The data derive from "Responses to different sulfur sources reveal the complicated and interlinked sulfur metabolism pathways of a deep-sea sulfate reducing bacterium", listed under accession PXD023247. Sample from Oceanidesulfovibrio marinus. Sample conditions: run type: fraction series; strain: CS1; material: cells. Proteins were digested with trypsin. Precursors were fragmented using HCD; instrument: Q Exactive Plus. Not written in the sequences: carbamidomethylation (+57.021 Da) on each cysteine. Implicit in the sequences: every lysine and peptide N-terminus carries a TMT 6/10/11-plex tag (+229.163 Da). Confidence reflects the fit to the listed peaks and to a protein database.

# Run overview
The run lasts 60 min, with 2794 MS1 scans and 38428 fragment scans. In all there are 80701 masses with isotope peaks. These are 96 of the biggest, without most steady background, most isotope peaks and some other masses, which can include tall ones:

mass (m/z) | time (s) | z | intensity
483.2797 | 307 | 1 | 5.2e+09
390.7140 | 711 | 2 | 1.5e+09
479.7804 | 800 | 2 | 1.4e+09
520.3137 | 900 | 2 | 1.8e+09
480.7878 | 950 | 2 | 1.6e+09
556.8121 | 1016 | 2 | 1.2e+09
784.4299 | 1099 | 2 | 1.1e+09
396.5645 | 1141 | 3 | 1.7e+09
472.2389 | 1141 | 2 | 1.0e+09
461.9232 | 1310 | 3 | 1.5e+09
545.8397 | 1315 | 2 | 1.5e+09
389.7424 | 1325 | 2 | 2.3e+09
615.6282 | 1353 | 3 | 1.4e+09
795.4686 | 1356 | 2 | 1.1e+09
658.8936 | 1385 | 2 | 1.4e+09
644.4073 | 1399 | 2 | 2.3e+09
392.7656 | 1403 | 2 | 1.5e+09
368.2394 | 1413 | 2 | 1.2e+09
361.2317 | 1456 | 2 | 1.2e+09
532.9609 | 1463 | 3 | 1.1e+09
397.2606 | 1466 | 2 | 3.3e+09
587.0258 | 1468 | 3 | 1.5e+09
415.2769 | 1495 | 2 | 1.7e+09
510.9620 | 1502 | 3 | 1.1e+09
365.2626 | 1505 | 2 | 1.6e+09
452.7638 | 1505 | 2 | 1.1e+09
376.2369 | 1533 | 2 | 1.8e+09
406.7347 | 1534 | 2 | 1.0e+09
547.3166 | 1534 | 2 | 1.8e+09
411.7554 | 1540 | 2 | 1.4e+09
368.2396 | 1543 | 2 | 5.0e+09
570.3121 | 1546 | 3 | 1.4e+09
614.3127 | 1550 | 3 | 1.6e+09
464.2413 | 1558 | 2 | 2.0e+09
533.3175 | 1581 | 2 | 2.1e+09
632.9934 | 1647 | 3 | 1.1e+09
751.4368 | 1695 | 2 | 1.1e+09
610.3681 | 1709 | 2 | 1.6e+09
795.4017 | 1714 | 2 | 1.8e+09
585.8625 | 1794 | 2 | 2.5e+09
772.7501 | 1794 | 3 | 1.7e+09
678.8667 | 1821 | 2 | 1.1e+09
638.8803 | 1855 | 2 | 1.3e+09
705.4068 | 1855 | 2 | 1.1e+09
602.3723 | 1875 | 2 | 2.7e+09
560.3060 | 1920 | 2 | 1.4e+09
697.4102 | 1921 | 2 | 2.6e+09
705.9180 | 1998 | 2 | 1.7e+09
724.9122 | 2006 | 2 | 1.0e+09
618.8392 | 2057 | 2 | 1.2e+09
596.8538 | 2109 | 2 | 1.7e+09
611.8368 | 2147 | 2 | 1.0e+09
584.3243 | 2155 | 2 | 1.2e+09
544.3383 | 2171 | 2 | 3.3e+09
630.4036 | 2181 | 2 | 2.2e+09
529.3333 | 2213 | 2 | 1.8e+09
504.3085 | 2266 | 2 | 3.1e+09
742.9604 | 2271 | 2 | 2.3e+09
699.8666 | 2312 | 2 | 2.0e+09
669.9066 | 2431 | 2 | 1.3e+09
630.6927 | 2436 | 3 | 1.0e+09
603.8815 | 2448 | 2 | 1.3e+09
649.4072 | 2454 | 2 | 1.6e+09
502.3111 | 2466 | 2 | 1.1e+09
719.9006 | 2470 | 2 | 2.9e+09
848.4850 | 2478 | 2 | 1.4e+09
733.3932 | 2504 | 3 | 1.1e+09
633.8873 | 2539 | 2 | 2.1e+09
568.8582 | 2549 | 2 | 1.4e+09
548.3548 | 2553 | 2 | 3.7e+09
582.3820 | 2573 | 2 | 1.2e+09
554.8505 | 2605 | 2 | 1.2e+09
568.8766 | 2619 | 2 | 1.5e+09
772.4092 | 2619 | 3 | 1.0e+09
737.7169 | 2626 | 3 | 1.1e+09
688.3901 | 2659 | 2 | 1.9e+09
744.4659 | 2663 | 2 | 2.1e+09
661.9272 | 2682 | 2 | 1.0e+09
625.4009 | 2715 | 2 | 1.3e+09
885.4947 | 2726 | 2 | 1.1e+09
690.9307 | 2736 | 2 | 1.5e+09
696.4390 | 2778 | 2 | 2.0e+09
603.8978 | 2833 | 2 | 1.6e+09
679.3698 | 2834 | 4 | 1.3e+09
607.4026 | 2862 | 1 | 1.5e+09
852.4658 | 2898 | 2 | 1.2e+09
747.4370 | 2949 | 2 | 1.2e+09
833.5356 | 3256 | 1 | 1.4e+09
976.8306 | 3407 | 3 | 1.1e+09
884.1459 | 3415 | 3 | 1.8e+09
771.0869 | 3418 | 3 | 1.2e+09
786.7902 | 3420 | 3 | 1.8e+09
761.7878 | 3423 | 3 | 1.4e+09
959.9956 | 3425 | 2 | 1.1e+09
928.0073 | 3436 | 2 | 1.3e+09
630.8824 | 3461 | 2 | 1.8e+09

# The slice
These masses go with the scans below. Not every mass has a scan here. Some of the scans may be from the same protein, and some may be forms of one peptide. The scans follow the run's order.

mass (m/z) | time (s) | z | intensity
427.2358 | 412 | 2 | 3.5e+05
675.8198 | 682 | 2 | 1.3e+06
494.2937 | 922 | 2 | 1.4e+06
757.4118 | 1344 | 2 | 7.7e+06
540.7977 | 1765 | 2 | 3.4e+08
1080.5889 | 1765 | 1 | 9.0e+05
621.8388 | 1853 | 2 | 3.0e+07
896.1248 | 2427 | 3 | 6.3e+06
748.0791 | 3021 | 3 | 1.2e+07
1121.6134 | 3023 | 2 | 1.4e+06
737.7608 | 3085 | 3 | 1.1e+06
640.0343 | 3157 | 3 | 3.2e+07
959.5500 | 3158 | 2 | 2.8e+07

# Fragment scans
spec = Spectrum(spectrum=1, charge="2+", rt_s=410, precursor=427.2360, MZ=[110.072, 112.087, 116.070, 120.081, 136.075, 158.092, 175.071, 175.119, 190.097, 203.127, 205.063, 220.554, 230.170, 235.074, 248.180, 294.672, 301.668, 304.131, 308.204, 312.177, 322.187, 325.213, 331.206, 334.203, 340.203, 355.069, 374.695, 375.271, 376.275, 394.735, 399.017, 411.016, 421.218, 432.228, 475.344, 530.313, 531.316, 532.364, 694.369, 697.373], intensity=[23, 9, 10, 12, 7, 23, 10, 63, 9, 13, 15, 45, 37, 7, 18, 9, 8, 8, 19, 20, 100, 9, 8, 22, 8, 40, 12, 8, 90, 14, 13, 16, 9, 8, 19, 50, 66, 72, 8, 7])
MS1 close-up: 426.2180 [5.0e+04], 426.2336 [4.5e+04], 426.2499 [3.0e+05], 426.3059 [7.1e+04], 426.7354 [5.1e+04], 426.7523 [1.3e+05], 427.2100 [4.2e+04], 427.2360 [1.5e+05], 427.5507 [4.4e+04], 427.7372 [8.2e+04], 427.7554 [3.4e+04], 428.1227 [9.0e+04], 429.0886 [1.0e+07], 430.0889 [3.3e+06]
Marked peaks: no assignments
Call: unknown

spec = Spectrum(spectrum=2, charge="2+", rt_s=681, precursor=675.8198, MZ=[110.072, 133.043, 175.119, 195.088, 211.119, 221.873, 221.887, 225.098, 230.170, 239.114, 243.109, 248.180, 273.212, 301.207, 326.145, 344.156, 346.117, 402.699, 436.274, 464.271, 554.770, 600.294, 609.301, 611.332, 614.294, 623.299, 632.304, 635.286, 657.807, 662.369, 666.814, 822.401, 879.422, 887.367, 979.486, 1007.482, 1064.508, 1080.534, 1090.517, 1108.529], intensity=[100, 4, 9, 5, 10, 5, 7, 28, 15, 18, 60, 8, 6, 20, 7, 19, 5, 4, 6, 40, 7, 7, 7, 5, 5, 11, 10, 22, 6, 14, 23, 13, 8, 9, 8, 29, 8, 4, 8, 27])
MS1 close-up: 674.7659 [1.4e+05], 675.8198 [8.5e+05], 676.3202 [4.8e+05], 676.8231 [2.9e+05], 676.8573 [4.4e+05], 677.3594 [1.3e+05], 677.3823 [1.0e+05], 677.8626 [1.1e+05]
Marked peaks: 243.109 = y2+ | 344.156 = y3+ | 887.367 = y8+ | 301.207 = b1+ | 464.271 = b2+ | 662.369 = b4+ | 822.401 = b5+ | 879.422 = b6+ | 1007.482 = b7+ | 1108.529 = b8+ | 623.299 = b9++ | 225.098 = y2-H2O+ | 326.145 = y3-H2O+ | 1090.517 = b8-H2O+ | 614.294 = b9-H2O++ | 273.212 = a1+ | 436.274 = a2+ | 979.486 = a7+ | 1080.534 = a8+ | 666.814 = prec-H2O++ | 211.119 = int. TH-CO | 239.114 = int. TH | 346.117 = int. CGQ | 110.072 = H immonium | 133.043 = C(cam) immonium | 230.170 = intact tag
Call: AYPTCGQTHS
How sure: 99%
From: MmgE/PrpD family protein (DQK91_02570, A0A6P1ZNL8)

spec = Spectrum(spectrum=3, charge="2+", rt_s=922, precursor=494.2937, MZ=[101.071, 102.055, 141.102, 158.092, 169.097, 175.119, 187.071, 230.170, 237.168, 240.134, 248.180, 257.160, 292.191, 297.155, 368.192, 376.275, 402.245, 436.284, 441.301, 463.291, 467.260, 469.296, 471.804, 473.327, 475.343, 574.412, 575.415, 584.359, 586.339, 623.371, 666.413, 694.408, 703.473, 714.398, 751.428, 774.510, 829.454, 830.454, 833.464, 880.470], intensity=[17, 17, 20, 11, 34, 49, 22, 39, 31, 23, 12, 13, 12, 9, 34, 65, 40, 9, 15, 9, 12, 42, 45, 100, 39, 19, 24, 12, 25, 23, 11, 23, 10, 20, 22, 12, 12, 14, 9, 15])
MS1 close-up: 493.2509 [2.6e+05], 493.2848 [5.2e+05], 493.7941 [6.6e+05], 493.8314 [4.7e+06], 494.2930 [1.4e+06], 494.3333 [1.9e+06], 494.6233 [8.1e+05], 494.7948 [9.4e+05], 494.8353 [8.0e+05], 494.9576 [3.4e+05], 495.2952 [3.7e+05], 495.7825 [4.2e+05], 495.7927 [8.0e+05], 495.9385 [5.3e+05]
Marked peaks: 175.119 = y1+ | 402.245 = y4+ | 586.339 = b3+ | 714.398 = b5+ | 158.092 = y1-NH3+ | 257.160 = y2-NH3+ | 101.071 = Q immonium | 230.170 = intact tag
Call: LQDGAVR
How sure: 85%
From: MmgE/PrpD family protein (DQK91_02570, A0A6P1ZNL8)

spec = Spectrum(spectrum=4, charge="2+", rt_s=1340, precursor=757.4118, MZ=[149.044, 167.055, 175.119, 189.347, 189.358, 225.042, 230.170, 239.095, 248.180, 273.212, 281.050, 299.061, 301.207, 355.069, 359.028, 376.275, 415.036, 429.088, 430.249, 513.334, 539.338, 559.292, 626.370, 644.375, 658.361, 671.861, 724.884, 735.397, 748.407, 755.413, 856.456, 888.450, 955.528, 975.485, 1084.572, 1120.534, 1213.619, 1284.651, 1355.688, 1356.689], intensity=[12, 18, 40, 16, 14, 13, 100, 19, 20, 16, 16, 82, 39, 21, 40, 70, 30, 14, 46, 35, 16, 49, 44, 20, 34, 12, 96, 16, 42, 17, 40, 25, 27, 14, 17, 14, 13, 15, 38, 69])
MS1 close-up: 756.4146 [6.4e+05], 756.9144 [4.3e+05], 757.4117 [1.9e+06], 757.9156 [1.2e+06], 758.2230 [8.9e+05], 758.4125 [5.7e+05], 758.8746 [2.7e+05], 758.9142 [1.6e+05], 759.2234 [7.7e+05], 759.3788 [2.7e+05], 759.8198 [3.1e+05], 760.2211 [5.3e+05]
Marked peaks: 376.275 = y1+ | 539.338 = y2+ | 626.370 = y3+ | 755.413 = y4+ | 856.456 = y5+ | 955.528 = y6+ | 1084.572 = y7+ | 1213.619 = y8+ | 301.207 = b1+ | 430.249 = b2+ | 559.292 = b3+ | 658.361 = b4+ | 888.450 = b6+ | 975.485 = b7+ | 1120.534 = b8-H2O+ | 273.212 = a1+ | 748.407 = prec-H2O++ | 230.170 = intact tag
Call: AEEVTESYK
How sure: 99%
From: Uncharacterized protein (E8L03_20305, A0ABX6NLV5)

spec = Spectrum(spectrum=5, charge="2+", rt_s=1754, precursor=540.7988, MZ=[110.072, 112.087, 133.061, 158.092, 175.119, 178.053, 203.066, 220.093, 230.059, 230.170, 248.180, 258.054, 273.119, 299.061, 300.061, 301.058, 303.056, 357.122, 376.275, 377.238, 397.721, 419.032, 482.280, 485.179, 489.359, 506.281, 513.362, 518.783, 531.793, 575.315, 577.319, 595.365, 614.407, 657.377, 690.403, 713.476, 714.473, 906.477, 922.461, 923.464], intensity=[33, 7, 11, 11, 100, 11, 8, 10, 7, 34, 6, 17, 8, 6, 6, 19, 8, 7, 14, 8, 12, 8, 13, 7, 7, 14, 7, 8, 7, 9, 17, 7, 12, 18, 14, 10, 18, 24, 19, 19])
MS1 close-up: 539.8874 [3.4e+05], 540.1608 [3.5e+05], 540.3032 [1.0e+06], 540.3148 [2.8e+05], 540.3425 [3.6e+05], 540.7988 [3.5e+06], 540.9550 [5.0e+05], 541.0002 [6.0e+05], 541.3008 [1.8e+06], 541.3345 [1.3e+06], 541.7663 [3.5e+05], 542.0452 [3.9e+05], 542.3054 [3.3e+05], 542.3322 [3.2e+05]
Marked peaks: 175.119 = y1+ | 575.315 = y5+ | 377.238 = b1+ | 506.281 = b2+ | 577.319 = b3+ | 690.403 = b4+ | 906.477 = b6+ | 158.092 = y1-NH3+ | 273.119 = y2-NH3+ | 531.793 = prec-H2O++ | 112.087 = R-NH3 immonium | 230.170 = intact tag
Call: FEALTDR
How sure: 98%
From: MmgE/PrpD family protein (DQK91_02570, A0A6P1ZNL8)

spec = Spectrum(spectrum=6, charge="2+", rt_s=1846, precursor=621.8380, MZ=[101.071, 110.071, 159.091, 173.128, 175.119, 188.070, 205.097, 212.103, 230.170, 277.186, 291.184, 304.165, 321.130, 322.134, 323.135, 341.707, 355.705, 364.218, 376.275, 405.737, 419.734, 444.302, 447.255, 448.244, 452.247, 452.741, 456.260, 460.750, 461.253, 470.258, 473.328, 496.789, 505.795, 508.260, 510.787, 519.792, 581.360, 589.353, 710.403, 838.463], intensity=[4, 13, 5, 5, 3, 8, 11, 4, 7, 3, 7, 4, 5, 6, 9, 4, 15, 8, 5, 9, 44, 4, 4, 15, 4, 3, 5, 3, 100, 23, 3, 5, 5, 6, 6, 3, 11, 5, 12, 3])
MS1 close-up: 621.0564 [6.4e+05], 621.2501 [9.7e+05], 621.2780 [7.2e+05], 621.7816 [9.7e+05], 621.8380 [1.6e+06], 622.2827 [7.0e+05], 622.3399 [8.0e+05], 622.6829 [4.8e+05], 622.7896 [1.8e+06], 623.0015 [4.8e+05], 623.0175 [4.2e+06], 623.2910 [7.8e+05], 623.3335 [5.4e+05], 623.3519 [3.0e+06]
Marked peaks: 205.097 = y1+ | 304.165 = y2+ | 444.302 = b2+ | 581.360 = b3+ | 710.403 = b4+ | 355.705 = b4++ | 838.463 = b5+ | 419.734 = b5++ | 470.258 = b6++ | 519.792 = b7++ | 461.253 = b6-H2O++ | 510.787 = b7-H2O++ | 101.071 = Q immonium | 110.071 = H immonium | 159.091 = W immonium | 230.170 = intact tag
Call: LTHEQTVW
How sure: 98%
From: MmgE/PrpD family protein (DQK91_02570, A0A6P1ZNL8)

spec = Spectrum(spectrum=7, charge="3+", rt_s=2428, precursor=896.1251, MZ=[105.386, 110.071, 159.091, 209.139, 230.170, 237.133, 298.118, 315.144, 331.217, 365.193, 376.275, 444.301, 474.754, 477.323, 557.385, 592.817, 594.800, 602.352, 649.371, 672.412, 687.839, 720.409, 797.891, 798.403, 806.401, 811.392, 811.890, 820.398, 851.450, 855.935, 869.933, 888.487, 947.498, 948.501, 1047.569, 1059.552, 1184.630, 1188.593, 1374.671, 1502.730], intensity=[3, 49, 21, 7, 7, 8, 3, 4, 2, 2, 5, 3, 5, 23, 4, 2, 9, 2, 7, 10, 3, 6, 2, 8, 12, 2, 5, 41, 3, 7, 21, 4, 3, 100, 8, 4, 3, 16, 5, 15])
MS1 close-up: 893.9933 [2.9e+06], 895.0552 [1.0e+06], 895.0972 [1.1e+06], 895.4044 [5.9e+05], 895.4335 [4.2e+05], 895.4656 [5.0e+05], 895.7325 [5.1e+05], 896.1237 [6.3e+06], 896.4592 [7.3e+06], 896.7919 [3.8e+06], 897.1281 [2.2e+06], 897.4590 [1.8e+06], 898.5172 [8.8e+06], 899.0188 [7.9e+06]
Marked peaks: 376.275 = y1+ | 477.323 = y2+ | 649.371 = y4+ | 720.409 = y5+ | 851.450 = y6+ | 948.501 = y7+ | 474.754 = y7++ | 1047.569 = y8+ | 1184.630 = y9+ | 592.817 = y9++ | 331.217 = b1+ | 444.301 = b2+ | 557.385 = b3+ | 672.412 = b4+ | 888.487 = b6+ | 1059.552 = b8+ | 1188.593 = b9+ | 1374.671 = b10+ | 1502.730 = b11+ | 820.398 = b12++ | 869.933 = b13++ | 811.392 = b12-H2O++ | 811.890 = b12-NH3++ | 209.139 = int. HV-CO | 237.133 = int. HV | 315.144 = int. WQ | 365.193 = int. QHV | 110.071 = H immonium | 159.091 = W immonium | 230.170 = intact tag
Call: TLLDSEGNEWQHVPMAGDTK
How sure: 99%
From: Uncharacterized protein (E8L03_20305, A0ABX6NLV5)

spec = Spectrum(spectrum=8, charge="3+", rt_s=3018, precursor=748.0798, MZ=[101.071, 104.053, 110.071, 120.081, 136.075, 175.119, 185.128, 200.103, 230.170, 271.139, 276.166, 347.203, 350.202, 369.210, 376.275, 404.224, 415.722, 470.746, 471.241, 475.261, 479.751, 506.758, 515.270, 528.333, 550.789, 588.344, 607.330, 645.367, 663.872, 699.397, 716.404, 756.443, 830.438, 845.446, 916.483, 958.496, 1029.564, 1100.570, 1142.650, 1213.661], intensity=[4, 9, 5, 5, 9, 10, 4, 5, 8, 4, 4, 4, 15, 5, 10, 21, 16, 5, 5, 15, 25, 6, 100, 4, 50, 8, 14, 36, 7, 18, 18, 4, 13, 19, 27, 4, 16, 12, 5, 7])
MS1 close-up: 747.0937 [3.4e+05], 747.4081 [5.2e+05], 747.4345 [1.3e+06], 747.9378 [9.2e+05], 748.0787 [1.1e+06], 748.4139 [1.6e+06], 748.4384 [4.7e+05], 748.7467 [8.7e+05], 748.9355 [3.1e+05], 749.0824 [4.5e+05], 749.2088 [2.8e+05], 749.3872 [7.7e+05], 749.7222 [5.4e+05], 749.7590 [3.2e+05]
Marked peaks: 175.119 = y1+ | 276.166 = y2+ | 347.203 = y3+ | 404.224 = y4+ | 475.261 = y5+ | 588.344 = y6+ | 645.367 = y7+ | 716.404 = y8+ | 845.446 = y9+ | 916.483 = y10+ | 1029.564 = y11+ | 1142.650 = y12+ | 528.333 = b3+ | 699.397 = b5+ | 830.438 = b6+ | 958.496 = b7+ | 1100.570 = b9+ | 1213.661 = b10+ | 185.128 = int. AL | 200.103 = int. QA | 271.139 = int. QAA | 101.071 = Q immonium | 104.053 = M immonium | 230.170 = intact tag
Call: AVQNGMQAALLAEAGIAGATR
How sure: 99%
From: MmgE/PrpD family protein (DQK91_02570, A0A6P1ZNL8)

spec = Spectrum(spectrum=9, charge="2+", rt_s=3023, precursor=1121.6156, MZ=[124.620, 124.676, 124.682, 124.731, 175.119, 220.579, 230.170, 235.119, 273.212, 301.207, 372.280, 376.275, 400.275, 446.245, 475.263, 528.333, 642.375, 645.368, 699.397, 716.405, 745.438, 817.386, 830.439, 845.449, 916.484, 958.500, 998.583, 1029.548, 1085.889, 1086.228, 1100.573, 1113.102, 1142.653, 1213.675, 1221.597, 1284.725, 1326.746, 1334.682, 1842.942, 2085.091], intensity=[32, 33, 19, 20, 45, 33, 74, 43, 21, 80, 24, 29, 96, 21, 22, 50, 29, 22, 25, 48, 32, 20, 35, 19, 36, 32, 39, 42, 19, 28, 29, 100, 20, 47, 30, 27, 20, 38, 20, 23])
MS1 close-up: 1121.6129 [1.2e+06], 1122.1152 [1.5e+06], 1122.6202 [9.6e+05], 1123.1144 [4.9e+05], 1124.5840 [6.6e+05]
Same neutral mass as scan 8, at another charge and at about the same time. The peaks in common include that scan's b9+, y1+, y5+, y7+, y8+, y9+, y10+ and y12+.
Marked peaks: 175.119 = y1+ | 475.263 = y5+ | 645.368 = y7+ | 716.405 = y8+ | 845.449 = y9+ | 916.484 = y10+ | 1142.653 = y12+ | 1284.725 = y14+ | 1842.942 = y19+ | 301.207 = b1+ | 400.275 = b2+ | 528.333 = b3+ | 642.375 = b4+ | 699.397 = b5+ | 830.439 = b6+ | 958.500 = b7+ | 1100.573 = b9+ | 1326.746 = b11+ | 273.212 = a1+ | 372.280 = a2+ | 1113.102 = prec-NH3++ | 230.170 = intact tag
Call: AVQNGMQAALLAEAGIAGATR
How sure: 99%
From: MmgE/PrpD family protein (DQK91_02570, A0A6P1ZNL8)

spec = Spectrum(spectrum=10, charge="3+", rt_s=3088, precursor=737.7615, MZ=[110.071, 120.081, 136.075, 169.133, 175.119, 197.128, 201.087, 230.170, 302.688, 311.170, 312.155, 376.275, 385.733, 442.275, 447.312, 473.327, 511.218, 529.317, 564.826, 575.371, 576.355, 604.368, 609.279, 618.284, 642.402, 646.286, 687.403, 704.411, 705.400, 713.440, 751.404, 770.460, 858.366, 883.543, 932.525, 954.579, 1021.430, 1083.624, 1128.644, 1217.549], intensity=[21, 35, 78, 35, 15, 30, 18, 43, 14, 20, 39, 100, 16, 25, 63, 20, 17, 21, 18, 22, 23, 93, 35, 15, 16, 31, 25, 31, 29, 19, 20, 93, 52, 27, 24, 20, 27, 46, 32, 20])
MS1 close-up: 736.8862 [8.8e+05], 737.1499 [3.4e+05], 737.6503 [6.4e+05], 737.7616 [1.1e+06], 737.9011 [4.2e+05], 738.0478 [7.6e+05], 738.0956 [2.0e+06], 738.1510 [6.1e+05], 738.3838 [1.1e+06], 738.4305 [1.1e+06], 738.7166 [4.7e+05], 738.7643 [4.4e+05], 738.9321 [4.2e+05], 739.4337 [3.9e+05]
Marked peaks: 376.275 = y1+ | 447.312 = y2+ | 575.371 = y3+ | 704.411 = y4+ | 932.525 = y6+ | 1128.644 = y8+ | 564.826 = y8++ | 529.317 = b3+ | 642.402 = b4+ | 713.440 = b5+ | 770.460 = b6+ | 883.543 = b7+ | 954.579 = b8+ | 1083.624 = b9+ | 169.133 = int. PV-CO | 197.128 = int. PV | 201.087 = int. AE | 312.155 = int. PVN[+0.9840] | 230.170 = intact tag
Call: AIDIAGIAEPVN[+0.9840]LEQAK
How sure: 75%
Competing matches: AIDIAGIAEPVNLEQ[+0.9840]AK (25%)
From: MmgE/PrpD family protein (DQK91_02570, A0A6P1ZNL8)

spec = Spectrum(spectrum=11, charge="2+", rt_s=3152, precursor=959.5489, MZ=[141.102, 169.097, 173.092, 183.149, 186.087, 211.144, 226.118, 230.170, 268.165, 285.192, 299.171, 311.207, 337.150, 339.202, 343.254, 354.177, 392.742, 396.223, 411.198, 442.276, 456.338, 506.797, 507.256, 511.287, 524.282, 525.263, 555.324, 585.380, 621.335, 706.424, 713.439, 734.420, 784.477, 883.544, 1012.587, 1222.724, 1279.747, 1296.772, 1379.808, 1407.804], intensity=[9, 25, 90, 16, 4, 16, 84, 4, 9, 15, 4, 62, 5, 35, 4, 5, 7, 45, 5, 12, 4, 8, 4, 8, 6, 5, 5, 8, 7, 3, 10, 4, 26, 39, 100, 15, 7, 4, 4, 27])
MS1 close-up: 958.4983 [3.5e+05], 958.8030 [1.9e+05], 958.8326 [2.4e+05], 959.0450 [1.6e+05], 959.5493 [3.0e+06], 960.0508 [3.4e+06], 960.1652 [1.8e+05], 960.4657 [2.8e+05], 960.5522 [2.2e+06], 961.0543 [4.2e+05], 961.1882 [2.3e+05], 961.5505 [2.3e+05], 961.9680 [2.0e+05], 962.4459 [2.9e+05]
Marked peaks: 173.092 = y2+ | 511.287 = y6+ | 343.254 = b1+ | 456.338 = b2+ | 585.380 = b3+ | 713.439 = b4+ | 784.477 = b5+ | 883.544 = b6+ | 1012.587 = b7+ | 1222.724 = b9+ | 1279.747 = b10+ | 1407.804 = b11+ | 268.165 = y3-H2O+ | 1379.808 = a11+ | 141.102 = int. PA-CO | 169.097 = int. PA | 183.149 = int. PI-CO | 186.087 = int. GQ | 211.144 = int. PI | 226.118 = int. QP | 299.171 = int. QAV | 339.202 = int. PAGI | 354.177 = int. GQPA | 396.223 = int. PIGQ | 230.170 = intact tag
Call: LLEQAVEPIGQPAGIPG
How sure: 99%
From: Glutamyl-tRNA(Gln) amidotransferase subunit A (gatA, A0ABX6NMF5)

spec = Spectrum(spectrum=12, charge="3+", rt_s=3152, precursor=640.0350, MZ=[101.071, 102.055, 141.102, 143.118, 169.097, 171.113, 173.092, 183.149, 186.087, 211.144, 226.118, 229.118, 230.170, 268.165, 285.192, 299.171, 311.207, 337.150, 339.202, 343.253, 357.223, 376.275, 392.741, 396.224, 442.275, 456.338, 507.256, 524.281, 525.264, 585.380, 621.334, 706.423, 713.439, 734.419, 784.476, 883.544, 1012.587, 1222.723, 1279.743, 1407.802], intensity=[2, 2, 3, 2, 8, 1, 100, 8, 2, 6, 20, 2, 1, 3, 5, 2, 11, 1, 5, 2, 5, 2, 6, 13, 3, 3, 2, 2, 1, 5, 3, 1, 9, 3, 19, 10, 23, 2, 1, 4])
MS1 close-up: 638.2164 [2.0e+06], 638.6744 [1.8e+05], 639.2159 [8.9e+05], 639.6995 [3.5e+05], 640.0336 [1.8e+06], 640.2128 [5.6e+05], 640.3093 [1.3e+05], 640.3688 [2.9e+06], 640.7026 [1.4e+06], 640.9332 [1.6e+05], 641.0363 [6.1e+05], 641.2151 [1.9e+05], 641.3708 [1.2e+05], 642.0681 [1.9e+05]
The same neutral mass as scan 11, at another charge and at about the same time. Recurring here: scan 11's b4+, b5+, b6+, b7+, b9+, b10+, b11+ and y2+.
Marked peaks: 173.092 = y2+ | 343.253 = b1+ | 456.338 = b2+ | 585.380 = b3+ | 713.439 = b4+ | 784.476 = b5+ | 883.544 = b6+ | 1012.587 = b7+ | 1222.723 = b9+ | 1279.743 = b10+ | 1407.802 = b11+ | 268.165 = y3-H2O+ | 141.102 = int. PA-CO | 143.118 = int. AV-CO | 169.097 = int. PA | 171.113 = int. AV | 183.149 = int. PI-CO | 186.087 = int. GQ | 211.144 = int. PI | 226.118 = int. QP | 229.118 = int. VE | 299.171 = int. QAV | 339.202 = int. PAGI | 396.224 = int. PIGQ | 101.071 = Q immonium | 102.055 = E immonium | 230.170 = intact tag
Call: LLEQAVEPIGQPAGIPG
How sure: 99%
From: Glutamyl-tRNA(Gln) amidotransferase subunit A (gatA, A0ABX6NMF5)

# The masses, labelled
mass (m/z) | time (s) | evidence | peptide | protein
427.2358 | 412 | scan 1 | not assigned | -
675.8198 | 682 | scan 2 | AYPTCGQTHS | MmgE/PrpD family protein (A0A6P1ZNL8)
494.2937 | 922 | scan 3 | LQDGAVR | MmgE/PrpD family protein (A0A6P1ZNL8)
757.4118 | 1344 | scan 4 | AEEVTESYK | Uncharacterized protein (A0ABX6NLV5)
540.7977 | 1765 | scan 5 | FEALTDR | MmgE/PrpD family protein (A0A6P1ZNL8)
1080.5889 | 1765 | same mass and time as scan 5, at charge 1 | FEALTDR | MmgE/PrpD family protein (A0A6P1ZNL8)
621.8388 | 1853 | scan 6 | LTHEQTVW | MmgE/PrpD family protein (A0A6P1ZNL8)
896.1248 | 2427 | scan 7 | TLLDSEGNEWQHVPMAGDTK | Uncharacterized protein (A0ABX6NLV5)
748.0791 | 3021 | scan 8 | AVQNGMQAALLAEAGIAGATR | MmgE/PrpD family protein (A0A6P1ZNL8)
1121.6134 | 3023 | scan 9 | AVQNGMQAALLAEAGIAGATR | MmgE/PrpD family protein (A0A6P1ZNL8)
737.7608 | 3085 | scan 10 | AIDIAGIAEPVN[+0.9840]LEQAK (site uncertain) | MmgE/PrpD family protein (A0A6P1ZNL8)
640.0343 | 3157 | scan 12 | LLEQAVEPIGQPAGIPG | gatA
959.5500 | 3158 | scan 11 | LLEQAVEPIGQPAGIPG | gatA

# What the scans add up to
- Scans 2, 3, 5, 6, 8, 9 and 10: 6 peptides of MmgE/PrpD family protein (DQK91_02570, A0A6P1ZNL8). These scans cover residues 173-180, 196-202, 211-231, 249-255, 269-278 and 308-324 of its 455 residues.
- Scans 4 and 7: 2 peptides of Uncharacterized protein (E8L03_20305, A0ABX6NLV5). These scans cover residues 70-78 and 97-116 of its 135 residues.